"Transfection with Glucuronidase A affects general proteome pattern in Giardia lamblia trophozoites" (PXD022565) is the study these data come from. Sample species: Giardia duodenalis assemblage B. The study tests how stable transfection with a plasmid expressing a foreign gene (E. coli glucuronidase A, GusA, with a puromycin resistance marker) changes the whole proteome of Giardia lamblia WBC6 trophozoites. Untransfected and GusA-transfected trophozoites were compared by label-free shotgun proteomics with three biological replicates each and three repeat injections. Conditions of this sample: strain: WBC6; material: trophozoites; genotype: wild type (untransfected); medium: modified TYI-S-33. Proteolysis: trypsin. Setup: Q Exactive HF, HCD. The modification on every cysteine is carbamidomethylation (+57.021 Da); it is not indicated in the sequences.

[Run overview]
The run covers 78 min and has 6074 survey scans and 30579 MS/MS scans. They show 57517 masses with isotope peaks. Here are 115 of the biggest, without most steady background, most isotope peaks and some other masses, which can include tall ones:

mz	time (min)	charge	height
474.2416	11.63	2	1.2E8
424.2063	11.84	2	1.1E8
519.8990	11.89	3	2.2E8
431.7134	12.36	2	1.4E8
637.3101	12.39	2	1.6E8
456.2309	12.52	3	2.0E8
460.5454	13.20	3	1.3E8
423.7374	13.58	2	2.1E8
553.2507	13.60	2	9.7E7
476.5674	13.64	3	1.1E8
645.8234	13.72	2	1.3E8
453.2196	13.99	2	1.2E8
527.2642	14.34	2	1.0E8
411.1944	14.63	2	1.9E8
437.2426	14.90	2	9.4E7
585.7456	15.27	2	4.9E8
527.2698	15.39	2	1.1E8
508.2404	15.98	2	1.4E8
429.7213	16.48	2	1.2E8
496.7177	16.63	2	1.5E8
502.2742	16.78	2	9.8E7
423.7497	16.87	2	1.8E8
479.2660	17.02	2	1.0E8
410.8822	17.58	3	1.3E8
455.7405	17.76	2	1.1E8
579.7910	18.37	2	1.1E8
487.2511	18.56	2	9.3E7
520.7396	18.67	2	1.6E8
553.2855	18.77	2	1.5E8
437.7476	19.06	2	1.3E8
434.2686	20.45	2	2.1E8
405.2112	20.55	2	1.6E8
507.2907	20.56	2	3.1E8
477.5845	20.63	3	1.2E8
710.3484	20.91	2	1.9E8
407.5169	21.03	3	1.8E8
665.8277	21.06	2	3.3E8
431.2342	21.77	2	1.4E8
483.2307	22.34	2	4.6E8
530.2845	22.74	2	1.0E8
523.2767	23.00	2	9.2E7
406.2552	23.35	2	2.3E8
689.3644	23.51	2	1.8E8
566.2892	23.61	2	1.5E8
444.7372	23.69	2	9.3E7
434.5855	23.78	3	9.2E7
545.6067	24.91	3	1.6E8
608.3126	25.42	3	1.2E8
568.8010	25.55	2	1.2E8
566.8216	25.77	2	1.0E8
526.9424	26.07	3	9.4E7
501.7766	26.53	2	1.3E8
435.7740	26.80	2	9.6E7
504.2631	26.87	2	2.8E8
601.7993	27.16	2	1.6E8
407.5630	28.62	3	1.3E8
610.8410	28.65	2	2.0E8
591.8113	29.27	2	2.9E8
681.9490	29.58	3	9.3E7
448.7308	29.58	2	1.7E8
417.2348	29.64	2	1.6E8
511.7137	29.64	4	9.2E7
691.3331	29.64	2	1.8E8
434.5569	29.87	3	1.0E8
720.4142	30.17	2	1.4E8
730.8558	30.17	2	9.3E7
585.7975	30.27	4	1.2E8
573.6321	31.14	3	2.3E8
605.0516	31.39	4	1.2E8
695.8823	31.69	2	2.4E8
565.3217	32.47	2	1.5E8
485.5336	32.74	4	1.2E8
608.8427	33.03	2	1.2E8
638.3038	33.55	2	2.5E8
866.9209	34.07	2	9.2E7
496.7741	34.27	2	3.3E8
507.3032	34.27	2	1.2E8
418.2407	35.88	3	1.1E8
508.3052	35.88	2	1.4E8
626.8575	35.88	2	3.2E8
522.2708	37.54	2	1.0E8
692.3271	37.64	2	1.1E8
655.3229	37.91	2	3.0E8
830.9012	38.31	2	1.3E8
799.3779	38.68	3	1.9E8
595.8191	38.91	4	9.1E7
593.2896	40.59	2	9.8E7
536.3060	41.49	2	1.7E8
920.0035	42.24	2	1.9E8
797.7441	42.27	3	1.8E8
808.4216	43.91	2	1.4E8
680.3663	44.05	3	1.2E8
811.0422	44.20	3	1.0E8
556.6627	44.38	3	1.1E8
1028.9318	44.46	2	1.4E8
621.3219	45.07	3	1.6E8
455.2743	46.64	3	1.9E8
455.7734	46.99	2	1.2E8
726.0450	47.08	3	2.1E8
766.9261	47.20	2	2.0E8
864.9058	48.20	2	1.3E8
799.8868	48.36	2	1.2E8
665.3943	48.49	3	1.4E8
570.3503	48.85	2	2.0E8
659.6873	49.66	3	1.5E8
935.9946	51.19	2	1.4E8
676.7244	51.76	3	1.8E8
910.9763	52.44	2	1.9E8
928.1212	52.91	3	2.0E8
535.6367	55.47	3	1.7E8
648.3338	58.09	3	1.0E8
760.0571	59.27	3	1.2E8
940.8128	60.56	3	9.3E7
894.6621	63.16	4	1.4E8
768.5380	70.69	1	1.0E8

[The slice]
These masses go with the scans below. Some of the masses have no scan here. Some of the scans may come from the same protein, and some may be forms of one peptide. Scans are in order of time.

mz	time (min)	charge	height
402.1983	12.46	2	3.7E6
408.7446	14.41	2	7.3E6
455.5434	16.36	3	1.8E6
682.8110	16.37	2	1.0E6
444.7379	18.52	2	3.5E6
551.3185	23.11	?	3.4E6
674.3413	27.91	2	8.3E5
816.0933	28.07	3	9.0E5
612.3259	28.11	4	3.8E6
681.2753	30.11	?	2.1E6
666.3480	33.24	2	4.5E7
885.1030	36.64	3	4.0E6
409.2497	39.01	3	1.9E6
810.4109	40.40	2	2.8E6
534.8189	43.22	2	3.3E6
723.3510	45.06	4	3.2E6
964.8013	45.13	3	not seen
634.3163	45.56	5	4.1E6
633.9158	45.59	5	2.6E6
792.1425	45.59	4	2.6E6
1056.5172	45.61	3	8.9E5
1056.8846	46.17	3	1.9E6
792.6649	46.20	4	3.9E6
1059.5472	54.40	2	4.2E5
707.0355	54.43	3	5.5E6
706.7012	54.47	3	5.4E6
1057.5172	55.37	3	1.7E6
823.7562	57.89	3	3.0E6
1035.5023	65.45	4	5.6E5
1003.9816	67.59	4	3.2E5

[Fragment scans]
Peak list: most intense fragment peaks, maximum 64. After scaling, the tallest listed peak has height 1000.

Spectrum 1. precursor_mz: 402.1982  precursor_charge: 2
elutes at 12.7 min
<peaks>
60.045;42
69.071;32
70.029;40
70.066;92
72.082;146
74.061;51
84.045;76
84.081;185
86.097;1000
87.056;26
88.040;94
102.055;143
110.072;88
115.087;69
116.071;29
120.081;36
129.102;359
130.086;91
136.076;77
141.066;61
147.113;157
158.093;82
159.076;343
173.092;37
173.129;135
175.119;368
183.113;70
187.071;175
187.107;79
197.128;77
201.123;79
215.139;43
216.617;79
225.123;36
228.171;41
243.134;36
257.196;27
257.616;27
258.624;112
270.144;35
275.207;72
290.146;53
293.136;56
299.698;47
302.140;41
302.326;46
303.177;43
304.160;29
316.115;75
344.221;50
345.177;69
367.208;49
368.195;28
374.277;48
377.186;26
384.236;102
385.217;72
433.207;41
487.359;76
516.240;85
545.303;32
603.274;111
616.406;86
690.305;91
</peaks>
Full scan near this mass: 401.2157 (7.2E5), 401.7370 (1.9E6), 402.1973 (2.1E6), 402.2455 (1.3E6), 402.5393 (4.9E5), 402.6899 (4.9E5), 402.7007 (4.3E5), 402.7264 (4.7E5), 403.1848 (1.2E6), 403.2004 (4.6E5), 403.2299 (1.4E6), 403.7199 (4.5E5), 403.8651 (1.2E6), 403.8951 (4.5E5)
Identified fragments: 175.119 y1 +R, 290.146 y2 +D, 516.240 y4 +PE, 258.624 y4++, 603.274 y5 +S, 302.140 y5++, 690.305 y6 +S, 201.123 b2 +IS, 158.093 y1-NH3, 293.136 y5-H2O++, 183.113 b2-H2O, 270.144 b3-H2O, 173.129 a2, 60.045 imm(S), 70.066 imm(P), 84.045 imm(E-H2O), 86.097 imm(L/I), 88.040 imm(D), 102.055 imm(E)
Peptide: ISSPEDR
Estimated probability: 98%
Competing matches: none
Source protein: Actin related protein (QR46_2537, A0A132NTQ8)
Further peaks fit a co-eluting peptide: DAELVKK, charge 2, m/z 401.74; its peaks: 147.113 y1, 187.071 b2, 275.207 y2, 316.115 b3, 374.277 y3, 487.359 y4, 616.406 y5

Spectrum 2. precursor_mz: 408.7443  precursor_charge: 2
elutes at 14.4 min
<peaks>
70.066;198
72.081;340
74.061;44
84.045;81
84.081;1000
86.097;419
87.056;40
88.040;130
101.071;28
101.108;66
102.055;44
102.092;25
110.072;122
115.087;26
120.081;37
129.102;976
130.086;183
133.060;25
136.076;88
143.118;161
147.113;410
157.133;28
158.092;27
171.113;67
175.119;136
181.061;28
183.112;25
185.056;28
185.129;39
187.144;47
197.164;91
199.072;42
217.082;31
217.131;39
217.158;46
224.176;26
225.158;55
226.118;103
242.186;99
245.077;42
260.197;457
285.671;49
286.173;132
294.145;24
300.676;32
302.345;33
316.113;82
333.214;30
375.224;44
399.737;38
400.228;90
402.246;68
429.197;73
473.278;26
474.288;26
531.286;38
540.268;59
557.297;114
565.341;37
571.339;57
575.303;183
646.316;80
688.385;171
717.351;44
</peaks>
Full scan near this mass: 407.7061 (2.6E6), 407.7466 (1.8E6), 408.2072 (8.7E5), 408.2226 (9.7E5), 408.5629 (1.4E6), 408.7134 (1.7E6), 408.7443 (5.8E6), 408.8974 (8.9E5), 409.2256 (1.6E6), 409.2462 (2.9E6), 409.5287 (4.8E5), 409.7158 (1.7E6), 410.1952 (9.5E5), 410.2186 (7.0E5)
Identified fragments: 147.113 y1 +K, 260.197 y2 +L, 375.224 y3 +D, 575.303 y5 +AE, 688.385 y6 +L, 242.186 b2 +KL, 557.297 b5 +AED, 129.102 y1-H2O, 130.086 y1-NH3, 224.176 b2-H2O, 225.158 b2-NH3, 540.268 b5-NH3, 101.108 a1, 399.737 p-H2O++, 400.228 p-NH3++, 316.113 internal-AED, 429.197 internal-LAED, 84.045 imm(E-H2O), 84.081 imm(K-NH3), 86.097 imm(L/I), 88.040 imm(D), 102.055 imm(E)
Peptide: KLAEDLK
Estimated probability: 98%
Competing matches: none
Further peaks fit a co-eluting peptide: VADELNR, charge 2, m/z 408.71; its peaks: 171.113 b2, 175.119 y1, 402.246 y3, 531.286 y4, 646.316 y5, 717.351 y6

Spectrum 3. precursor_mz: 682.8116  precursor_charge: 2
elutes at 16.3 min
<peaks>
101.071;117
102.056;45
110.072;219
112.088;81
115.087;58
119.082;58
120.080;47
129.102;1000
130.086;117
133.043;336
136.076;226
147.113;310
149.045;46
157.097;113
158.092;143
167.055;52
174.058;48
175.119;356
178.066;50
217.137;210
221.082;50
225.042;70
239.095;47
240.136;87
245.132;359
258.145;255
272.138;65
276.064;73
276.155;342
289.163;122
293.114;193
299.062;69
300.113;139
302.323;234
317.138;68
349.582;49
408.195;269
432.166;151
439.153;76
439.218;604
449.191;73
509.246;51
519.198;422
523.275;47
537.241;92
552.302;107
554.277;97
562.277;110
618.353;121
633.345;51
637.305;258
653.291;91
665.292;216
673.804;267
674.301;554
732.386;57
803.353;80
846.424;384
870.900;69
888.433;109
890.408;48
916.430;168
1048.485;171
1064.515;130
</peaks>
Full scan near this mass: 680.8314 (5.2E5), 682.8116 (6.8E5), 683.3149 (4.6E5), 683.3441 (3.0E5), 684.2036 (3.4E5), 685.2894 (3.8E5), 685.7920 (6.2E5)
Identified fragments: 175.119 y1 +R, 289.163 y3 +GG, 449.191 y4 +C, 562.277 y5 +I, 732.386 y7 +GL, 846.424 y8 +N, 1048.485 y10 +SD, 317.138 b2 +CR, 519.198 b4 +SD, 803.353 b7 +NGL, 916.430 b8 +I, 158.092 y1-NH3, 272.138 y3-NH3, 432.166 y4-NH3, 300.113 b2-NH3, 133.043 a1, 888.433 a8, 673.804 p-H2O++, 674.301 p-NH3++, 112.088 imm(R-NH3)
Peptide: CRSDNGLICGGR
Estimated probability: 99%
Competing matches: none

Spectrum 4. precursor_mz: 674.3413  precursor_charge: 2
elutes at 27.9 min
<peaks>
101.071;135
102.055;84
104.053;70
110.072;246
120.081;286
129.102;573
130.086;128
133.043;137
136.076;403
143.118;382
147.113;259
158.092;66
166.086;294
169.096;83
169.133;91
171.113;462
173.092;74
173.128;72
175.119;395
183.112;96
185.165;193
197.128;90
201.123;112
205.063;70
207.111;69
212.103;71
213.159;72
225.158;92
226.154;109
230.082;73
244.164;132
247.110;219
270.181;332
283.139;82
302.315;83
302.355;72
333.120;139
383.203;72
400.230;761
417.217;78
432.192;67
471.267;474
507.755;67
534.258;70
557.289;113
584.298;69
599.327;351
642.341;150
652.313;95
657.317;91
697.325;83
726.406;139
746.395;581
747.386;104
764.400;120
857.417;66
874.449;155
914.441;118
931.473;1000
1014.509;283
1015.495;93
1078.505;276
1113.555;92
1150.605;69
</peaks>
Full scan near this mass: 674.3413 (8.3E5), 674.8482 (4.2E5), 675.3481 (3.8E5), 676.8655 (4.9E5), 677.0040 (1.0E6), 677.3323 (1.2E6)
Identified fragments: 175.119 y1 +R, 400.230 y3 +PQ, 471.267 y4 +A, 599.327 y5 +Q, 746.395 y6 +F, 874.449 y7 +Q, 931.473 y8 +G, 1078.505 y9 +M[Oxidation], 171.113 b2 +GI, 270.181 b3 +V, 417.217 b4 +M[Oxidation], 158.092 y1-NH3, 383.203 y3-NH3, 857.417 y7-NH3, 914.441 y8-NH3, 1014.509 y9-CH4SO, 143.118 a2, 642.341 p-CH4SO++, 169.096 internal-AP, 185.165 internal-IV-CO, 205.063 internal-M[Oxidation]G, 213.159 internal-IV, 247.110 internal-VM[Oxidation], 333.120 internal-M[Oxidation]GQ, 432.192 internal-VM[Oxidation]GQ, 101.071 imm(Q), 104.053 imm(M), 120.081 imm(F)
Peptide: GIVM[Oxidation]GQFQAPQR
Estimated probability: 90%
Competing matches: none

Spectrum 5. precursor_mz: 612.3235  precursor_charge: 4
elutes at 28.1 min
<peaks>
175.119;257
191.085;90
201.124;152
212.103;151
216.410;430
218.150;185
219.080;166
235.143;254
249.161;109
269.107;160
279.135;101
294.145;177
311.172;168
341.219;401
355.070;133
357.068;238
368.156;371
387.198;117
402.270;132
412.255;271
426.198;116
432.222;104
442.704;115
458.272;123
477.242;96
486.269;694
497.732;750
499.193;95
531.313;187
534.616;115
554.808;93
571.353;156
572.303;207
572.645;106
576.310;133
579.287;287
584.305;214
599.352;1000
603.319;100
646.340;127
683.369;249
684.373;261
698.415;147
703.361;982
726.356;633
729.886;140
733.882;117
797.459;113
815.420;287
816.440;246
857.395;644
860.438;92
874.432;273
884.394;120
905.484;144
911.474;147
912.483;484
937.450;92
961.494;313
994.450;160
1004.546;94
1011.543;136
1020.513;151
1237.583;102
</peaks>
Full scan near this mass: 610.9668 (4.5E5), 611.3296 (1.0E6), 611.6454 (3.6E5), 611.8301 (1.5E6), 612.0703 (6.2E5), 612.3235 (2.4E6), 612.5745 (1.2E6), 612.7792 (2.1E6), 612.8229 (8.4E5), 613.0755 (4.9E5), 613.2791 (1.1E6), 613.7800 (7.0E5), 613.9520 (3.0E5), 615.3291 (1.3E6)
Identified fragments: 218.150 y2 +AK, 402.270 y4 +AL, 531.313 y5 +E, 646.340 y6 +D, 703.361 y7 +G, 816.440 y8 +I, 1237.583 y11 +EEY, 874.432 y16++, 387.198 b3 +RET, 486.269 b4 +V, 599.352 b5 +L, 698.415 b6 +V, 733.882 b13++, 815.420 b14++ +Y, 201.124 y2-NH3, 961.494 y9-H2O, 458.272 a4, 571.353 a5
Peptide: RETVLVGSTHKEEYIGDEALAK isolated at M+1
Estimated probability: 99%
Competing matches: none
Source protein: Actin related protein (QR46_2537, A0A132NTQ8)

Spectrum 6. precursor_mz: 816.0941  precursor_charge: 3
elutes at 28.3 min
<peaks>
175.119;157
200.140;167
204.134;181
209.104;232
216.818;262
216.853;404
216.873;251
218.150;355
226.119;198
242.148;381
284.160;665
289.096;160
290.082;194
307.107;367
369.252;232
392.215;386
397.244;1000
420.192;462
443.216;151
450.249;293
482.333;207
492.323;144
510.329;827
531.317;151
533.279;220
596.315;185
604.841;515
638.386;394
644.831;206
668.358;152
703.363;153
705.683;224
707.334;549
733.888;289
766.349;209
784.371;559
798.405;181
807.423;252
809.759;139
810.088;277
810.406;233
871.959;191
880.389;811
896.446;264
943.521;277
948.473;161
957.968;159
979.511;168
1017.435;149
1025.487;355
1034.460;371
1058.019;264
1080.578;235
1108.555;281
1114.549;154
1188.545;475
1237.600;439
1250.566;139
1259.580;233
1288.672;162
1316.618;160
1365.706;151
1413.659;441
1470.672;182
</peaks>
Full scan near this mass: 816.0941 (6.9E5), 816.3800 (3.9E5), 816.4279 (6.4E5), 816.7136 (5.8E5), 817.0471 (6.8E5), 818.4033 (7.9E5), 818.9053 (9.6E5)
Identified fragments: 218.150 y2 +AK, 531.317 y5 +EAL, 703.363 y7 +GD, 979.511 y9 +YI, 1108.555 y10 +E, 1237.600 y11 +E, 1365.706 y12 +K, 943.521 b9, 1080.578 b10 +H, 604.841 b11++ +K, 733.888 b13++ +EE, 871.959 b15++ +YI, 957.968 b17++ +GD, 1058.019 b19++ +EA, 1114.549 b20++ +L, 200.140 y2-H2O, 809.759 p-H2O+++, 810.088 p-NH3+++, 369.252 internal-VLVG
Peptide: RETVLVGSTHKEEYIGDEALAK isolated at M+1
Estimated probability: 90%
Competing matches: none
Source protein: Actin related protein (QR46_2537, A0A132NTQ8)

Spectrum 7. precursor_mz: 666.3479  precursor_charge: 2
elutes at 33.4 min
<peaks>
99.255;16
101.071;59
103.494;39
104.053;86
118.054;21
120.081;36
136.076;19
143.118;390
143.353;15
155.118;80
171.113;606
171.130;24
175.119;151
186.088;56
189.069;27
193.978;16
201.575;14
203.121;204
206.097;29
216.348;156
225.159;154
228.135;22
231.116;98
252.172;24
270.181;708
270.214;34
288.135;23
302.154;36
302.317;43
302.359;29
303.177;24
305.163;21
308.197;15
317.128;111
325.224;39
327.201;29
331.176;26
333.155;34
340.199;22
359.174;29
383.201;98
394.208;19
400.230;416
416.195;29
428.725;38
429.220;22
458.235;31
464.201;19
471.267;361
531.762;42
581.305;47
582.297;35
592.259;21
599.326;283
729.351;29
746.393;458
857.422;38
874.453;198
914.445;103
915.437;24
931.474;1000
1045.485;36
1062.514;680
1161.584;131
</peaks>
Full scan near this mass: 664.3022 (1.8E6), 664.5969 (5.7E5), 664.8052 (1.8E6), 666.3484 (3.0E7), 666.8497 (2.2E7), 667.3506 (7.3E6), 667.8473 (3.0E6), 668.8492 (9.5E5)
Compared with scan 4, this peptide measures about 15.99 Da lighter. Shared peaks include scan 4's b3, y1, y3, y4, y5, y6, y7 and y8. Shifted by that mass: that scan's y9 to 1062.514.
Identified fragments: 175.119 y1 +R, 303.177 y2 +Q, 400.230 y3 +P, 471.267 y4 +A, 599.326 y5 +Q, 746.393 y6 +F, 874.453 y7 +Q, 931.474 y8 +G, 1062.514 y9 +M, 531.762 y9++, 1161.584 y10 +V, 171.113 b2 +GI, 270.181 b3 +V, 383.201 y3-NH3, 582.297 y5-NH3, 857.422 y7-NH3, 429.220 y7-NH3++, 1045.485 y9-NH3, 252.172 b3-H2O, 915.437 b9-NH3, 143.118 a2, 186.088 internal-GQ, 189.069 internal-MG, 203.121 internal-VM-CO, 231.116 internal-VM, 288.135 internal-VMG, 317.128 internal-MGQ, 333.155 internal-GQF, 416.195 internal-VMGQ, 101.071 imm(Q), 104.053 imm(M), 120.081 imm(F)
Peptide: GIVMGQFQAPQR
Estimated probability: 99%
Competing matches: none

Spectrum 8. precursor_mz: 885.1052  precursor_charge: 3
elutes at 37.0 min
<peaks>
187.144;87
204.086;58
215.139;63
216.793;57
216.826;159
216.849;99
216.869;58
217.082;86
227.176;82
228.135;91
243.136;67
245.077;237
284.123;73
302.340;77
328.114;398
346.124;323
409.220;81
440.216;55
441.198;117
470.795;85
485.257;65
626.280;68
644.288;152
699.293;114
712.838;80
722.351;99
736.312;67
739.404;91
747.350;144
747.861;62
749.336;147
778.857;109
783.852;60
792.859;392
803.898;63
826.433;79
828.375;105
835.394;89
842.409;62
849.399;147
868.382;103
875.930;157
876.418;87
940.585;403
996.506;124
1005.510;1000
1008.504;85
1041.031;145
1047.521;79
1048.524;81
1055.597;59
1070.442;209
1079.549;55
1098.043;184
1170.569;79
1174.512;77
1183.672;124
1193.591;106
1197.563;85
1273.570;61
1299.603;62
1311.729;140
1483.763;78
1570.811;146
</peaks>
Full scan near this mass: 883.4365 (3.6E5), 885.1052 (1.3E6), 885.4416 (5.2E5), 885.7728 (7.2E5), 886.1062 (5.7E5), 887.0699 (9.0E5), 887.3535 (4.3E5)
Identified fragments: 940.585 y9, 470.795 y9++, 1055.597 y10 +D, 1183.672 y12 +GA, 1311.729 y14 +GA, 1483.763 y16 +GD, 1570.811 y17 +S, 1005.510 y22++, 1041.031 y23++ +A, 1098.043 y24++ +N, 245.077 b2 +DE, 346.124 b3 +T, 644.288 b6 +INA, 826.433 y18-H2O++, 996.506 y22-H2O++, 328.114 b3-H2O, 441.198 b4-H2O, 626.280 b6-H2O, 217.082 a2, 187.144 internal-TI-CO, 215.139 internal-TI, 228.135 internal-IN, 243.136 internal-EL, 284.123 internal-PGE, 440.216 internal-PGEGV
Peptide: DETINAPGEGVSGDGAGADPAELAALKK
Estimated probability: 90%
Competing matches: none

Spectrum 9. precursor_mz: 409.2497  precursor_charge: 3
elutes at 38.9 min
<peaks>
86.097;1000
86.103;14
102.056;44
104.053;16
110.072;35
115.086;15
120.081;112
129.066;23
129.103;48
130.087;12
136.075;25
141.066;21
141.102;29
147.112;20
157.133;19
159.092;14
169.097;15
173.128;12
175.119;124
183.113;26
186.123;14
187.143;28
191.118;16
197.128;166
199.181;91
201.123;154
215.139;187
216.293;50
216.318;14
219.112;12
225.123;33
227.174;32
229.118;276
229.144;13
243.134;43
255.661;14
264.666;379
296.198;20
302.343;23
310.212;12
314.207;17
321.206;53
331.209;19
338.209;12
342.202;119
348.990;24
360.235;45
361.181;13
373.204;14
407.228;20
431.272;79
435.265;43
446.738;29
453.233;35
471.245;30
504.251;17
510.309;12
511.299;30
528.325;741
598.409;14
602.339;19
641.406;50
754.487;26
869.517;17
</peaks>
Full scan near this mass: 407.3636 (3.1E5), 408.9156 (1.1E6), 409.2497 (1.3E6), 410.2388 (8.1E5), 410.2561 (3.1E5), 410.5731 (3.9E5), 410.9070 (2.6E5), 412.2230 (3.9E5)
Identified fragments: 175.119 y1 +R, 360.235 y3 +GK, 431.272 y4 +A, 528.325 y5 +P, 264.666 y5++, 641.406 y6 +I, 321.206 y6++, 754.487 y7 +L, 869.517 y8 +D, 435.265 y8++, 243.134 b2 +EL, 471.245 b4 +LD, 511.299 y5-NH3, 225.123 b2-H2O, 338.209 b3-H2O, 453.233 b4-H2O, 102.056 a1, 215.139 a2, 129.066 internal-AG, 141.102 internal-PA-CO, 169.097 internal-PA, 186.123 internal-GK, 199.181 internal-LL-CO, 201.123 internal-LD-CO, 227.174 internal-LL, 229.118 internal-LD, 342.202 internal-LLD, 86.097 imm(L/I)
Peptide: ELLDLIPAGKR isolated at M+1
Estimated probability: 99%
Competing matches: none
Source protein: Actin related protein (QR46_2537, A0A132NTQ8)

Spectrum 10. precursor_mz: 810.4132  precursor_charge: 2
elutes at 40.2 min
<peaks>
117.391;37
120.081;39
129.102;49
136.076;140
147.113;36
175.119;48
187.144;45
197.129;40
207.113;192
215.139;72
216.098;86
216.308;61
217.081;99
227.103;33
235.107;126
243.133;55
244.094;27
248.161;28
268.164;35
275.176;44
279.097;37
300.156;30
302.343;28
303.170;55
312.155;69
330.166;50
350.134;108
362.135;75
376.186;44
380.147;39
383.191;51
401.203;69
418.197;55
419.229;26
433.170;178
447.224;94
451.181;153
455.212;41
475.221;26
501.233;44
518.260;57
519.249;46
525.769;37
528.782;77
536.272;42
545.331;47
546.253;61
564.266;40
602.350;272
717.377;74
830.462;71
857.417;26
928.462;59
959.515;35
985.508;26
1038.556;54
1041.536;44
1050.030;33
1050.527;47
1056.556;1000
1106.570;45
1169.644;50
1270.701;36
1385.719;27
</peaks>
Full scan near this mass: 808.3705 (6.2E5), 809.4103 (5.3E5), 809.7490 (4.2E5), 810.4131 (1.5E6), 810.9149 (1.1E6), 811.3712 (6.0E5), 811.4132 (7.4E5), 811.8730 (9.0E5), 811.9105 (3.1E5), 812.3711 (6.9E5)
Identified fragments: 147.113 y1 +K, 248.161 y2 +T, 545.331 y5 +PSL, 602.350 y6 +G, 717.377 y7 +D, 830.462 y8 +L, 1056.556 y10 +PE, 528.782 y10++, 1169.644 y11 +L, 1385.719 y13 +DT, 235.107 b2 +AY, 350.134 b3 +D, 451.181 b4 +T, 564.266 b5 +L, 129.102 y1-H2O, 1038.556 y10-H2O, 433.170 b4-H2O, 546.253 b5-H2O, 207.113 a2, 536.272 a5, 187.144 internal-TL-CO, 197.129 internal-TL-H2O, 215.139 internal-TL, 217.081 internal-DT, 227.103 internal-PE, 243.133 internal-EL, 279.097 internal-YD, 312.155 internal-DTL-H2O, 330.166 internal-DTL, 362.135 internal-YDT-H2O, 380.147 internal-YDT, 383.191 internal-LDGP, 455.212 internal-PELD, 136.076 imm(Y)
Peptide: AYDTLPELDGPSLTK
Estimated probability: 99%
Competing matches: none

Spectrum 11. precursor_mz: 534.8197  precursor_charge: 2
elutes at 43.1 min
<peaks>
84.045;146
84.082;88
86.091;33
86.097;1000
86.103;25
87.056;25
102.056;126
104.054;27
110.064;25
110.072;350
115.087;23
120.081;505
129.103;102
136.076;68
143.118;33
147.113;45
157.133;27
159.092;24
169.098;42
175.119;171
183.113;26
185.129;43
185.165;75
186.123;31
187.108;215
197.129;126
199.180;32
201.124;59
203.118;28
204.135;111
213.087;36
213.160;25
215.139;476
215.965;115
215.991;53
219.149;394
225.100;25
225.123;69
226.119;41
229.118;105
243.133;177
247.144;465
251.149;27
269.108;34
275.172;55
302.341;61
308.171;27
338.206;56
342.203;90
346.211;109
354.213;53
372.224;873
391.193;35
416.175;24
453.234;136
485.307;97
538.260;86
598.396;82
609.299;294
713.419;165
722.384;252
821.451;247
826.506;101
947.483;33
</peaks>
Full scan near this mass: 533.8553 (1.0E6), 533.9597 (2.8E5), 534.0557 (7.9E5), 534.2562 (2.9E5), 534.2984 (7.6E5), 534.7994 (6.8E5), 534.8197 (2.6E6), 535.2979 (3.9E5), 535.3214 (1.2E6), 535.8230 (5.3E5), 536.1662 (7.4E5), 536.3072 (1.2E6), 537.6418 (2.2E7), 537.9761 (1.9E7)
Identified fragments: 147.113 y1 +K, 204.135 y2 +G, 275.172 y3 +A, 372.224 y4 +P, 485.307 y5 +I, 598.396 y6 +L, 713.419 y7 +D, 826.506 y8 +L, 243.133 b2 +EL, 129.103 y1-H2O, 186.123 y2-H2O, 187.108 y2-NH3, 354.213 y4-H2O, 225.123 b2-H2O, 338.206 b3-H2O, 453.234 b4-H2O, 102.056 a1, 215.139 a2, 169.098 internal-PA, 201.124 internal-LD-CO, 226.119 internal-PAG, 229.118 internal-LD, 342.203 internal-LLD, 84.045 imm(E-H2O), 84.082 imm(K-NH3), 86.097 imm(L/I)
Peptide: ELLDLIPAGK
Estimated probability: 99%
Competing matches: none
Source protein: Actin related protein (QR46_2537, A0A132NTQ8)
Further peaks fit a co-eluting peptide: VFVIAFTDR, charge 2, m/z 534.30; its peaks: 175.119 y1, 247.144 b2, 346.211 b3, 391.193 y3, 538.260 y4, 609.299 y5, 722.384 y6, 821.451 y7

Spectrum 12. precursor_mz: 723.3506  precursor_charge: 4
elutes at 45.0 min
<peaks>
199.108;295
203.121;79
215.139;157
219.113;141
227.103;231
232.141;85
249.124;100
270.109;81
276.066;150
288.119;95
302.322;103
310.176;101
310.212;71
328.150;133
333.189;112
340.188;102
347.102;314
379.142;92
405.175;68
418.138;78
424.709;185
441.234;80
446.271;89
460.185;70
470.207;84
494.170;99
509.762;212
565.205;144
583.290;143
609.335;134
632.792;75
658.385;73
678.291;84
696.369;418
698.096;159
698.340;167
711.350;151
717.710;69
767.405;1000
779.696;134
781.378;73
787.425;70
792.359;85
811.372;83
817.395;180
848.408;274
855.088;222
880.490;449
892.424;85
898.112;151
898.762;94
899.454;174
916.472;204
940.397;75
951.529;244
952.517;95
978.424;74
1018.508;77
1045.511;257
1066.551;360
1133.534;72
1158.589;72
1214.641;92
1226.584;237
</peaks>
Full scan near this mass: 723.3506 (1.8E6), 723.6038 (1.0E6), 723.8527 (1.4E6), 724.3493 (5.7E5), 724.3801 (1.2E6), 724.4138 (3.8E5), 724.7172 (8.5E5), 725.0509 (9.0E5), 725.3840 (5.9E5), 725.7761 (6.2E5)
Identified fragments: 310.176 y2 +YK, 470.207 y3 +C, 583.290 y4 +L, 711.350 y5 +Q, 848.408 y6 +H, 424.709 y6++, 1018.508 y8 +GI, 509.762 y8++, 1133.534 y9 +D, 632.792 y10++ +M, 779.696 y19+++, 817.395 y20+++ +L, 855.088 y21+++ +L, 199.108 b2 +TP, 328.150 b3 +E, 441.234 b4 +L, 1066.551 b9-NH3, 340.188 internal-PEL
Peptide: TPELLFRPELNNSDMDGIHQLCYK
Estimated probability: 99%
Competing matches: none
Source protein: Actin related protein (QR46_2537, A0A132NTQ8)
Further peaks fit a co-eluting peptide: FACDAIASYLTGR, charge 2, m/z 722.85; its peaks: 219.113 b2, 232.141 y2, 333.189 y3, 379.142 b3, 446.271 y4, 494.170 b4, 565.205 b5, 609.335 y5, 678.291 b6, 696.369 y6, 767.405 y7, 880.490 y8, 951.529 y9, 1226.584 y11

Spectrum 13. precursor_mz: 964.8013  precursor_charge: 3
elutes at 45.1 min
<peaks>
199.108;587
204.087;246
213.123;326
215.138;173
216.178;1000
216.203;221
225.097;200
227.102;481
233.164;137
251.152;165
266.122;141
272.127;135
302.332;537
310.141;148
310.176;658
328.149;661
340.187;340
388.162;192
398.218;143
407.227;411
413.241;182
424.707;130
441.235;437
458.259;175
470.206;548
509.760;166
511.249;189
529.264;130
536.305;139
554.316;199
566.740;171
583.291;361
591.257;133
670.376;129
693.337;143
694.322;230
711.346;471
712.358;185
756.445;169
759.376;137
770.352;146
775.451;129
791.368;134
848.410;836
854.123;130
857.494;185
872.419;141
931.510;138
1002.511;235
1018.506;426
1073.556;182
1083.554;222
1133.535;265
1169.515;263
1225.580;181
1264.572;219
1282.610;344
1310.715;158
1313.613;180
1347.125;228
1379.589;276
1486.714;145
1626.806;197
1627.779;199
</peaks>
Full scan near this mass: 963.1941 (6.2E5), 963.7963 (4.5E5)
Identified fragments: 310.176 y2 +YK, 470.206 y3 +C, 583.291 y4 +L, 711.346 y5 +Q, 848.410 y6 +H, 424.707 y6++, 1018.506 y8 +GI, 509.760 y8++, 1133.535 y9 +D, 1264.572 y10 +M, 1379.589 y11 +D, 1225.580 y20++, 199.108 b2 +TP, 328.149 b3 +E, 441.235 b4 +L, 554.316 b5 +L, 857.494 b7 +FR, 1310.715 b11, 1626.806 b14 +NSD, 694.322 y5-NH3, 310.141 b3-H2O, 536.305 b5-H2O, 1282.610 b22-NH3++, 413.241 a4, 227.102 internal-PE, 251.152 internal-IH, 266.122 internal-HQ, 340.187 internal-PEL
Peptide: TPELLFRPELNNSDMDGIHQLCYK isolated at M+2
Estimated probability: 95%
Competing matches: none
Source protein: Actin related protein (QR46_2537, A0A132NTQ8)

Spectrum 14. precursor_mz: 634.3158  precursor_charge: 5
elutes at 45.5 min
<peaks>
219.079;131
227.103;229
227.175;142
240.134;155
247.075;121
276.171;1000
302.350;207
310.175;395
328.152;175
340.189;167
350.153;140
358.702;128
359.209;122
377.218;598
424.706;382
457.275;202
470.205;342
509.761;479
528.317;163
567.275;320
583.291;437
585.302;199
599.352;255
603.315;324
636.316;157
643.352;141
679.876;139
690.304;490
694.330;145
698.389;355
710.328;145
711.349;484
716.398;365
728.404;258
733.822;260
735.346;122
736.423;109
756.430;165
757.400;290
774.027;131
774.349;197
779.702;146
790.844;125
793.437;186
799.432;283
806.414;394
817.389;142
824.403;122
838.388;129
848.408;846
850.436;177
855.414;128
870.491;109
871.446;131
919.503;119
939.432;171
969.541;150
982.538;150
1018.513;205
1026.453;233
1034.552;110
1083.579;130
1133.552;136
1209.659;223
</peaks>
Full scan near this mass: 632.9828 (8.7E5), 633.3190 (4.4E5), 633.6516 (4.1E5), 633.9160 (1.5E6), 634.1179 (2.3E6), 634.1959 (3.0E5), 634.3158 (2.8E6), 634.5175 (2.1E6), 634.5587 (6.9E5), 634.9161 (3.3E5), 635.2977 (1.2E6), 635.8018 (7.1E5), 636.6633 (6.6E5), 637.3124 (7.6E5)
Identified fragments: 310.175 y2 +YK, 470.205 y3 +C, 583.291 y4 +L, 711.349 y5 +Q, 848.408 y6 +H, 424.706 y6++, 1018.513 y8 +GI, 509.761 y8++, 1133.552 y9 +D, 567.275 y9++, 690.304 y11++ +DM, 733.822 y12++ +S, 790.844 y13++ +N, 779.702 y19+++, 817.389 y20+++ +L, 276.171 b2 +FK, 377.218 b3 +T, 603.315 b5 +PE, 716.398 b6 +L, 358.702 b6++, 679.876 b11++, 736.423 b12++ +L, 793.437 b13++ +N, 694.330 y5-NH3, 359.209 b3-H2O, 585.302 b5-H2O, 698.389 b6-H2O, 219.079 internal-DM-CO, 227.103 internal-PE, 227.175 internal-LL, 247.075 internal-DM, 328.152 internal-TPE, 340.189 internal-PEL
Peptide: FKTPELLFRPELNNSDMDGIHQLCYK isolated at M+2
Estimated probability: 95%
Competing matches: none
Source protein: Actin related protein (QR46_2537, A0A132NTQ8)

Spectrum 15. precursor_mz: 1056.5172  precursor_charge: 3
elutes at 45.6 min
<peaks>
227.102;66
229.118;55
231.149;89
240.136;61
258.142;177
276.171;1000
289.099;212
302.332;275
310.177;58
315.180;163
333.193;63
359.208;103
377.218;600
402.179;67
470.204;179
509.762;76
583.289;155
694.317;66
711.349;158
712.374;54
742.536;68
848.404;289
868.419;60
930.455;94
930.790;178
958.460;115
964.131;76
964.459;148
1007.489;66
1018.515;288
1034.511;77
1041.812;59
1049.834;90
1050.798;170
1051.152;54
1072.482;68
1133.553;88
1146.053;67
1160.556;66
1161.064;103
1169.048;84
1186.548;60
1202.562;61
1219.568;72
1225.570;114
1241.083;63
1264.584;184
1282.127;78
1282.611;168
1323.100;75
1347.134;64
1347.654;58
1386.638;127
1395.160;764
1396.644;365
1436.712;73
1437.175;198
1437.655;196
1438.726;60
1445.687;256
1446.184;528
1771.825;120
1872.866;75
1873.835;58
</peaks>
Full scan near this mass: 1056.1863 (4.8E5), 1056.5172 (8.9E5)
Identified fragments: 310.177 y2 +YK, 470.204 y3 +C, 583.289 y4 +L, 711.349 y5 +Q, 848.404 y6 +H, 1018.515 y8 +GI, 509.762 y8++, 1133.553 y9 +D, 1264.584 y10 +M, 1169.048 y19++, 1225.570 y20++ +L, 1282.127 y21++ +L, 1395.160 y23++ +PE, 930.455 y23+++, 1445.687 y24++ +T, 964.131 y24+++, 276.171 b2 +FK, 377.218 b3 +T, 694.317 y5-NH3, 1386.638 y23-NH3++, 1436.712 y24-H2O++, 1437.175 y24-NH3++, 359.208 b3-H2O, 1049.834 p-H2O+++, 227.102 internal-PE, 402.179 internal-QLC, 930.790 y23+++ isotope, 964.459 y24+++ isotope, 1446.184 y24++ isotope
Peptide: FKTPELLFRPELNNSDMDGIHQLCYK isolated at M+2
Estimated probability: 80%
Competing matches: FKTPELLFRPELN[Deamidated]NSDMDGIHQLCYK isolated at M+1 (confidence 10%); FKTPELLFRPELNN[Deamidated]SDMDGIHQLCYK isolated at M+1 (confidence 5%)
Source protein: Actin related protein (QR46_2537, A0A132NTQ8)

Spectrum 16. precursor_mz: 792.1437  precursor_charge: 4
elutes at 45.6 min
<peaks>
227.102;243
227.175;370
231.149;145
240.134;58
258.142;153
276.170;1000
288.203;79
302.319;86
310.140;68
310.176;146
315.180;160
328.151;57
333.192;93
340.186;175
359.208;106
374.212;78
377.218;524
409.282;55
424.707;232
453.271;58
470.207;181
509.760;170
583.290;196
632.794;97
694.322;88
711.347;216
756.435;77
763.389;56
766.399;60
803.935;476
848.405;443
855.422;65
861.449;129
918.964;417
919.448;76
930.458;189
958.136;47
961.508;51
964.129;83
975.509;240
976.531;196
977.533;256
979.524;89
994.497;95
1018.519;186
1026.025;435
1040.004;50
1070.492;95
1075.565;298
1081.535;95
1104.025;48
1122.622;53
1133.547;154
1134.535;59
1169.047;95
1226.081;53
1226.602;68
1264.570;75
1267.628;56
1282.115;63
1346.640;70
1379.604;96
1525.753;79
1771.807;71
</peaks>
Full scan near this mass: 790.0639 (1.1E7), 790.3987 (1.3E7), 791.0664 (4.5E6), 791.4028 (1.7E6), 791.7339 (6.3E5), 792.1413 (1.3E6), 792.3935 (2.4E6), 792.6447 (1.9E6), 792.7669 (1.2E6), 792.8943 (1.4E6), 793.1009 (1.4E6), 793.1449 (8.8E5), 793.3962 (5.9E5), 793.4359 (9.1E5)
Relative to scan 12, the neutral mass is about 275.17 Da heavier. Recurring here: scan 12's y4, y5, y6, y6++, y8, y8++, y9 and y10++.
Identified fragments: 310.176 y2 +YK, 470.207 y3 +C, 583.290 y4 +L, 711.347 y5 +Q, 848.405 y6 +H, 424.707 y6++, 961.508 y7 +I, 1018.519 y8 +G, 509.760 y8++, 1133.547 y9 +D, 1264.570 y10 +M, 632.794 y10++, 1379.604 y11 +D, 1169.047 y19++, 1282.115 y21++ +LL, 1346.640 y22++ +E, 930.458 y23+++ +P, 964.129 y24+++ +T, 276.170 b2 +FK, 377.218 b3 +T, 976.531 b8, 694.322 y5-NH3, 359.208 b3-H2O, 227.102 internal-PE, 227.175 internal-LL, 310.140 internal-TPE-H2O, 328.151 internal-TPE, 340.186 internal-PEL, 453.271 internal-PELL, 756.435 internal-PELLFR
Peptide: FKTPELLFRPELNNSDMDGIHQLCYK
Estimated probability: 99%
Competing matches: none
Source protein: Actin related protein (QR46_2537, A0A132NTQ8)

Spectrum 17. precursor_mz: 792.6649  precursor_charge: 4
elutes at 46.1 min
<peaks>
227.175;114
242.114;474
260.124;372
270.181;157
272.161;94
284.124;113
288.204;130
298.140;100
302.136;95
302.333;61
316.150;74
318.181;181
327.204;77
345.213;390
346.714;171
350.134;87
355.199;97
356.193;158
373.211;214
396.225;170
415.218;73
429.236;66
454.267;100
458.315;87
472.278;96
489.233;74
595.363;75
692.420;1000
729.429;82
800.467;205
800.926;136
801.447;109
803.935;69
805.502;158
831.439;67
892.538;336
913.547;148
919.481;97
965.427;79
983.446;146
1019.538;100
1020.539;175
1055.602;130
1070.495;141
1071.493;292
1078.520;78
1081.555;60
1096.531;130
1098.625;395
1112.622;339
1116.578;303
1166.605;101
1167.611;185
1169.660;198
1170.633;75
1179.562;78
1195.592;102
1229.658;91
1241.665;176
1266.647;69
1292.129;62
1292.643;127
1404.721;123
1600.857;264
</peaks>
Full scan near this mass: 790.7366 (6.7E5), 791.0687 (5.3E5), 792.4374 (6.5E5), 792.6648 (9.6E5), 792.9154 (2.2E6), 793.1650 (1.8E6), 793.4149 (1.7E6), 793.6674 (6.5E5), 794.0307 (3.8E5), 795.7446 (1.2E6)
Identified fragments: 288.204 y2 +LR, 458.315 y4 +AV, 595.363 y5 +H, 692.420 y6 +P, 346.714 y6++, 805.502 y7 +L, 892.538 y8 +S, 1055.602 y9 +Y, 1112.622 y10 +G, 1241.665 y11 +E, 1404.721 y12 +Y, 1600.857 y14 +PV, 800.926 y14++, 1292.129 y24++, 260.124 b3 +TTG, 373.211 b4 +I, 472.278 b5 +V, 801.447 b8 +IDT, 242.114 b3-H2O, 355.199 b4-H2O, 454.267 b5-H2O, 345.213 a4, 270.181 internal-GIV, 272.161 internal-TGI, 350.134 internal-YEG, 429.236 internal-VIDT, 489.233 internal-PVYE
Peptide: TTGIVIDTGDGVTHTVPVYEGYSLPHAVLR
Estimated probability: 99%
Competing matches: none
Source protein: Actin related protein (QR46_2537, A0A132NTQ8)

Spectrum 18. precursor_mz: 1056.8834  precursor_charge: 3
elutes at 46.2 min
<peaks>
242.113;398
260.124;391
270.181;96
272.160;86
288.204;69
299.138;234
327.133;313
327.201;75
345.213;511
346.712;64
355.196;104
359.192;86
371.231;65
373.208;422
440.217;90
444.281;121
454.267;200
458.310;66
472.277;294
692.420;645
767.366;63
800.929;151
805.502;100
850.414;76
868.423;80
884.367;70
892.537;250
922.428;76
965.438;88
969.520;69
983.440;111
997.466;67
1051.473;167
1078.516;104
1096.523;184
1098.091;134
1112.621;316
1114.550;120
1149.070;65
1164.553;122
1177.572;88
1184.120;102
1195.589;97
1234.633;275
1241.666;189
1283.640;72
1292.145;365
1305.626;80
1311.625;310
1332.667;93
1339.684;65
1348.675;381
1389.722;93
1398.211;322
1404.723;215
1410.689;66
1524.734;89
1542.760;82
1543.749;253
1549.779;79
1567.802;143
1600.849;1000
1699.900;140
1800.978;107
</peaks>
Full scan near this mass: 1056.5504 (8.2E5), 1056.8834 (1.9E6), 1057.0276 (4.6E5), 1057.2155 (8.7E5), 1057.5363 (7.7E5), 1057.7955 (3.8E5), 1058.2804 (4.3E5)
Identified fragments: 288.204 y2 +LR, 458.310 y4 +AV, 692.420 y6 +PH, 346.712 y6++, 805.502 y7 +L, 892.537 y8 +S, 1112.621 y10 +GY, 1241.666 y11 +E, 1404.723 y12 +Y, 1600.849 y14 +PV, 800.929 y14++, 1699.900 y15 +V, 1800.978 y16 +T, 969.520 y17++ +H, 1098.091 y20++ +GVT, 1184.120 y22++ +GD, 1234.633 y23++ +T, 1292.145 y24++ +D, 1348.675 y25++ +I, 1398.211 y26++ +V, 260.124 b3 +TTG, 373.208 b4 +I, 472.277 b5 +V, 1567.802 b16, 1283.640 y24-NH3++, 1339.684 y25-H2O++, 1389.722 y26-NH3++, 242.113 b3-H2O, 355.196 b4-H2O, 454.267 b5-H2O, 1549.779 b16-H2O, 345.213 a4, 444.281 a5, 270.181 internal-GIV, 272.160 internal-TGI, 371.231 internal-TGIV
Peptide: TTGIVIDTGDGVTHTVPVYEGYSLPHAVLR isolated at M+1
Estimated probability: 99%
Competing matches: none
Source protein: Actin related protein (QR46_2537, A0A132NTQ8)

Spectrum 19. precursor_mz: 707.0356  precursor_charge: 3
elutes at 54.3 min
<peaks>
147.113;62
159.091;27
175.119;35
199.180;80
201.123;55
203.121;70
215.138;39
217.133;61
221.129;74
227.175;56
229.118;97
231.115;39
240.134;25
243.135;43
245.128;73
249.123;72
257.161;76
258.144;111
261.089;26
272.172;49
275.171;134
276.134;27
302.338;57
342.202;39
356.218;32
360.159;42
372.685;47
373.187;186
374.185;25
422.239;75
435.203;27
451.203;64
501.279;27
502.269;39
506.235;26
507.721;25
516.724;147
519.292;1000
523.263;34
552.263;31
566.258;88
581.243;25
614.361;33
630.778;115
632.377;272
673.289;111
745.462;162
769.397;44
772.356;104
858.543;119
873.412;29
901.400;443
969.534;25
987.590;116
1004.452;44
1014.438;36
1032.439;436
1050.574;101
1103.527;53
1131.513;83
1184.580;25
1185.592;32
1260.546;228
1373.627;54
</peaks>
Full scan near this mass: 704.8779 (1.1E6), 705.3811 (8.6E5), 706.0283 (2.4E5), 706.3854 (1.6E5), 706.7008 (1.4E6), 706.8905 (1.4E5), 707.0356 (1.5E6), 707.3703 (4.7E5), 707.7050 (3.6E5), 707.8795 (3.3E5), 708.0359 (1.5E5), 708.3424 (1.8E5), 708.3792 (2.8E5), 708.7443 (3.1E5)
Identified fragments: 147.113 y1 +K, 275.171 y2 +Q, 422.239 y3 +F, 519.292 y4 +P, 632.377 y5 +I, 745.462 y6 +L, 858.543 y7 +L, 987.590 y8 +E, 673.289 b6, 772.356 b7 +V, 901.400 b8 +E, 451.203 b8++, 1032.439 b9 +M, 516.724 b9++, 1131.513 b10 +V, 566.258 b10++, 1260.546 b11 +E, 630.778 b11++, 1373.627 b12 +L, 257.161 y2-H2O, 258.144 y2-NH3, 501.279 y4-H2O, 502.269 y4-NH3, 1014.438 b9-H2O, 507.721 b9-H2O++, 199.180 internal-LL-CO, 201.123 internal-VE-CO, 203.121 internal-MV-CO, 215.138 internal-EL-CO, 217.133 internal-PF-CO, 227.175 internal-LL, 229.118 internal-VE, 231.115 internal-MV, 243.135 internal-EL, 245.128 internal-PF, 261.089 internal-EM, 276.134 internal-FQ, 342.202 internal-VEL, 356.218 internal-ELL, 360.159 internal-VEM, 373.187 internal-PFQ
Peptide: ATDRNDVEMVELLIPFQK isolated at M+1
Estimated probability: 99%
Competing matches: none

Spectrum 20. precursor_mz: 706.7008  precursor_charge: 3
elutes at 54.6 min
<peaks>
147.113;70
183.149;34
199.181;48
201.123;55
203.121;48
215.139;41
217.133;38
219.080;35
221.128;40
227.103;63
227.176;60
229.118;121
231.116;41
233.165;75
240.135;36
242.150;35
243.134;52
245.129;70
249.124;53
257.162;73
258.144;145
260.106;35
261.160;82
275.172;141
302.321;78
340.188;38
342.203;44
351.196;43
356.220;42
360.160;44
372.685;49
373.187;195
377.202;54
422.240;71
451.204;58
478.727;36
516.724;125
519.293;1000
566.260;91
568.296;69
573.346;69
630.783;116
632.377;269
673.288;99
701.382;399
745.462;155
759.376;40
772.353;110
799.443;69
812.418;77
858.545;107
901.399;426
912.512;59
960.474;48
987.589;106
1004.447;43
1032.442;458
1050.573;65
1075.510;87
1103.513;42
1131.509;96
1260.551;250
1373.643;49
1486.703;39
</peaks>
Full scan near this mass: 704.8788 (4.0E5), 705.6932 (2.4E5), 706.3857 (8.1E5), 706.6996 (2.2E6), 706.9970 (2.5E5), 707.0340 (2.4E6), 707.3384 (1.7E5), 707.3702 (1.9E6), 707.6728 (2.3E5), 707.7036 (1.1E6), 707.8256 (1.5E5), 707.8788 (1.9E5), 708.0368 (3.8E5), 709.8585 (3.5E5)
Identified fragments: 147.113 y1 +K, 275.172 y2 +Q, 422.240 y3 +F, 519.293 y4 +P, 632.377 y5 +I, 745.462 y6 +L, 858.545 y7 +L, 987.589 y8 +E, 673.288 b6, 772.353 b7 +V, 901.399 b8 +E, 451.204 b8++, 1032.442 b9 +M, 516.724 b9++, 1131.509 b10 +V, 566.260 b10++, 1260.551 b11 +E, 630.783 b11++, 1373.643 b12 +L, 257.162 y2-H2O, 258.144 y2-NH3, 1004.447 a9, 1103.513 a10, 199.181 internal-LL-CO, 201.123 internal-VE-CO, 203.121 internal-MV-CO, 215.139 internal-EL-CO, 217.133 internal-PF-CO, 227.176 internal-LL, 229.118 internal-VE, 231.116 internal-MV, 243.134 internal-EL, 245.129 internal-PF, 342.203 internal-VEL, 356.220 internal-ELL, 360.160 internal-VEM, 373.187 internal-PFQ
Peptide: ATDRNDVEMVELLIPFQK
Estimated probability: 99%
Competing matches: none

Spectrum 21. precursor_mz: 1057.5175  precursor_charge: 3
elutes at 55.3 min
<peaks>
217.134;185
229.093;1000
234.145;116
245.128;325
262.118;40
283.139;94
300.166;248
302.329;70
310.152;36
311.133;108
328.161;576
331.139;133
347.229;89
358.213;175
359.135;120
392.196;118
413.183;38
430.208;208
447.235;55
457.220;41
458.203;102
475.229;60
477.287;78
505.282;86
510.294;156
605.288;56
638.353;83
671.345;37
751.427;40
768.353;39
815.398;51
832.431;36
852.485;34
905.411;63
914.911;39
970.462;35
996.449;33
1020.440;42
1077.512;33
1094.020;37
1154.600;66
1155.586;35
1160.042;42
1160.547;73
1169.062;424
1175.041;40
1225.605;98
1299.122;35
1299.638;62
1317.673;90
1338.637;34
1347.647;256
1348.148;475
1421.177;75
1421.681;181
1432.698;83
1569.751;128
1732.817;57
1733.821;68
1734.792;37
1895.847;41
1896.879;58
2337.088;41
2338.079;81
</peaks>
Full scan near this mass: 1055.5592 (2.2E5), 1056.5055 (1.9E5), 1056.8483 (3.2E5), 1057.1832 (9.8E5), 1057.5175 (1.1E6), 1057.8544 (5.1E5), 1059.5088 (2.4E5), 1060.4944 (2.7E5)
Identified fragments: 234.145 y2 +SK, 347.229 y3 +I, 510.294 y4 +Y, 638.353 y5 +Q, 751.427 y6 +L, 852.485 y7 +T, 1154.600 y10 +STN, 1317.673 y11 +Y, 1432.698 y12 +D, 1569.751 y13 +H, 1732.817 y14 +Y, 1895.847 y15 +Y, 2337.088 y20, 1169.062 y20++, 1225.605 y21++ +L, 1299.122 y22++ +F, 1347.647 y23++ +P, 1421.177 y24++ +F, 229.093 b3 +NGG, 328.161 b4 +V, 475.229 b5 +F, 832.431 b8 +PFL, 1299.638 y11-H2O, 1160.042 y20-H2O++, 1160.547 y20-NH3++, 1338.637 y23-H2O++, 310.152 b4-H2O, 311.133 b4-NH3, 457.220 b5-H2O, 458.203 b5-NH3, 815.398 b8-NH3, 300.166 a4, 447.235 a5, 217.134 internal-FP-CO, 245.128 internal-FP, 358.213 internal-PFL, 392.196 internal-FPF, 505.282 internal-FPFL, 1348.148 y23++ isotope, 1421.681 y24++ isotope, 1733.821 y14 isotope, 2338.079 y20 isotope
Peptide: NGGVFPFLPSGSLYYHDYSTNTLQYISK isolated at M+2
Estimated probability: 99%
Competing matches: none

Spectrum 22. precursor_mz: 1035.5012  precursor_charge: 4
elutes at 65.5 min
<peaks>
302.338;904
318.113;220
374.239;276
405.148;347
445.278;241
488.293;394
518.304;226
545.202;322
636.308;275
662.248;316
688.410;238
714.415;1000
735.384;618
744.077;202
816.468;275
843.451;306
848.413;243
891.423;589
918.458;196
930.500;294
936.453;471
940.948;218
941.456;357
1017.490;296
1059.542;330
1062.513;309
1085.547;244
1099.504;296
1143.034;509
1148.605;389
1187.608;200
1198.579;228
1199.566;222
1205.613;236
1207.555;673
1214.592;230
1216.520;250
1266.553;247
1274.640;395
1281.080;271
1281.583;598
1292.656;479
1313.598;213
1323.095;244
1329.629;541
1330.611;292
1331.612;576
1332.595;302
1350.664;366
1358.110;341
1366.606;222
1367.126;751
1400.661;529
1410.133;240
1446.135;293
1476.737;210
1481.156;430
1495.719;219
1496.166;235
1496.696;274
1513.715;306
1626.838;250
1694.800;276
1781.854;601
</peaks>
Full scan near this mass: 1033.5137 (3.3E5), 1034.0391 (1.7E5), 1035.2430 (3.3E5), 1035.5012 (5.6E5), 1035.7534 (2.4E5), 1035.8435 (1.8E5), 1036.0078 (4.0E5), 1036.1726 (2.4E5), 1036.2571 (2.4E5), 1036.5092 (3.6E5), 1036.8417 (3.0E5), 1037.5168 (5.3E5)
Identified fragments: 488.293 y4, 688.410 y6 +SI, 816.468 y8 +GA, 930.500 y9 +N, 1059.542 y10 +E, 1187.608 y11 +Q, 1350.664 y12 +Y, 1694.800 y15 +SQE, 1781.854 y16 +S, 891.423 y16++, 940.948 y17++ +V, 1099.504 y19++ +MW, 1143.034 y20++ +S, 1207.555 y21++ +E, 1281.080 y22++ +F, 1331.612 y23++ +T, 1367.126 y24++ +A, 1495.719 y27++ +GSL, 636.308 b5, 735.384 b6 +V, 936.453 b9 +GGS, 1148.605 b11 +VL, 1205.613 b12 +G, 1292.656 b13 +S, 1323.095 y23-NH3++, 1358.110 y24-H2O++, 918.458 b9-H2O, 1274.640 b13-H2O, 941.456 y17++ isotope, 1281.583 y22++ isotope
Peptide: KYSAWVGGSVLGSLATFESMWVSSQEYQENGASIANRK isolated at M+1
Estimated probability: 99%
Competing matches: none
Source protein: Actin related protein (QR46_2537, A0A132NTQ8)

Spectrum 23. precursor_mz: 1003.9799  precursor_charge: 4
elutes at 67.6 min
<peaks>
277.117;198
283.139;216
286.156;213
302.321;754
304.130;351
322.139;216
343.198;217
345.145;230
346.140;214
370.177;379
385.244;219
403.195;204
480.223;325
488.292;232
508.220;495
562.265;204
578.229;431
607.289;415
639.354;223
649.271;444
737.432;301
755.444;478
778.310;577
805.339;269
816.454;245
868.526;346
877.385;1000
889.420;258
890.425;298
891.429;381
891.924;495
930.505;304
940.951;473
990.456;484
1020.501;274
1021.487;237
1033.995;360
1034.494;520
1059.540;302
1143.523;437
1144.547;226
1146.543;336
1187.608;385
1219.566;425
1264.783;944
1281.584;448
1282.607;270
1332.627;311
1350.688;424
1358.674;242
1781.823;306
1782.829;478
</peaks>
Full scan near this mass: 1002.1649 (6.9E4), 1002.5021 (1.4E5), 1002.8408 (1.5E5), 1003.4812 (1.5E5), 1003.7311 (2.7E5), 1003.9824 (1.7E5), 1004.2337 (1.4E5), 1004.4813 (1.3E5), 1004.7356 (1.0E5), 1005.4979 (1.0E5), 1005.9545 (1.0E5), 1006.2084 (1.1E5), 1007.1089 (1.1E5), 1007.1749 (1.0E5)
Identified fragments: 488.292 y4, 816.454 y8, 930.505 y9 +N, 1059.540 y10 +E, 1187.608 y11 +Q, 1350.688 y12 +Y, 1781.823 y16, 891.429 y16++, 940.951 y17++ +V, 1033.995 y18++ +W, 322.139 b3 +YSA, 508.220 b4 +W, 607.289 b5 +V, 1020.501 b10, 304.130 b3-H2O, 889.420 b9-H2O, 1146.543 b12-H2O, 480.223 a4, 343.198 internal-ASIA, 890.425 b9-H2O isotope, 891.924 y16++ isotope, 1034.494 y18++ isotope, 1782.829 y16 isotope
Peptide: YSAWVGGSVLGSLATFESMWVSSQEYQENGASIANRK isolated at M+3
Estimated probability: 45%
Competing matches: YSAWVGGSVLGSLATFESMWVSSQ[Deamidated]EYQENGASIANRK isolated at M+2 (confidence 40%)
Source protein: Actin related protein (QR46_2537, A0A132NTQ8)

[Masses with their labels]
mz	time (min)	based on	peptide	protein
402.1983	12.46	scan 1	ISSPEDR	Actin related protein (A0A132NTQ8)
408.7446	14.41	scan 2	KLAEDLK	-
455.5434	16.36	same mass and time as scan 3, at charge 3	CRSDNGLICGGR	-
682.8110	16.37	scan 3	CRSDNGLICGGR	-
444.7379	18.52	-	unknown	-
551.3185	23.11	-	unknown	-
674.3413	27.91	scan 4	GIVM[Oxidation]GQFQAPQR	-
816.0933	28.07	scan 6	RETVLVGSTHKEEYIGDEALAK isolated at M+1	Actin related protein (A0A132NTQ8)
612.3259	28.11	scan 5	RETVLVGSTHKEEYIGDEALAK isolated at M+1	Actin related protein (A0A132NTQ8)
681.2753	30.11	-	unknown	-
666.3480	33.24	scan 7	GIVMGQFQAPQR	-
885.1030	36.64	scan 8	DETINAPGEGVSGDGAGADPAELAALKK	-
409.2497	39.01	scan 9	ELLDLIPAGKR isolated at M+1	Actin related protein (A0A132NTQ8)
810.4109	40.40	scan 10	AYDTLPELDGPSLTK	-
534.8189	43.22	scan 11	ELLDLIPAGK	Actin related protein (A0A132NTQ8)
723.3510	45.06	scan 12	TPELLFRPELNNSDMDGIHQLCYK	Actin related protein (A0A132NTQ8)
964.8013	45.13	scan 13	TPELLFRPELNNSDMDGIHQLCYK isolated at M+2	Actin related protein (A0A132NTQ8)
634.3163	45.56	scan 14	FKTPELLFRPELNNSDMDGIHQLCYK isolated at M+2	Actin related protein (A0A132NTQ8)
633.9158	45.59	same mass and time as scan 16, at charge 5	FKTPELLFRPELNNSDMDGIHQLCYK	Actin related protein (A0A132NTQ8)
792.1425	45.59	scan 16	FKTPELLFRPELNNSDMDGIHQLCYK	Actin related protein (A0A132NTQ8)
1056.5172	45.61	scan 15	FKTPELLFRPELNNSDMDGIHQLCYK isolated at M+2 (uncertain)	Actin related protein (A0A132NTQ8)
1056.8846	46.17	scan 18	TTGIVIDTGDGVTHTVPVYEGYSLPHAVLR isolated at M+1	Actin related protein (A0A132NTQ8)
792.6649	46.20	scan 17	TTGIVIDTGDGVTHTVPVYEGYSLPHAVLR	Actin related protein (A0A132NTQ8)
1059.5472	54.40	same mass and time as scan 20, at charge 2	ATDRNDVEMVELLIPFQK	-
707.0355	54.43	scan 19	ATDRNDVEMVELLIPFQK isolated at M+1	-
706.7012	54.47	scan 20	ATDRNDVEMVELLIPFQK	-
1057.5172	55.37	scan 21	NGGVFPFLPSGSLYYHDYSTNTLQYISK isolated at M+2	-
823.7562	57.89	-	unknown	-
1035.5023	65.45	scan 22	KYSAWVGGSVLGSLATFESMWVSSQEYQENGASIANRK isolated at M+1	Actin related protein (A0A132NTQ8)
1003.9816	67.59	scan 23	YSAWVGGSVLGSLATFESMWVSSQEYQENGASIANRK isolated at M+3 (uncertain)	Actin related protein (A0A132NTQ8)

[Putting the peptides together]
- Scans 1, 5, 6, 9, 11, 12, 13, 14, 15, 16, 17, 18, 22 and 23: 9 peptides of Actin related protein (QR46_2537, A0A132NTQ8). These scans cover residues 40-61, 148-177, 255-280, 316-326 and 329-373 of its 375 residues.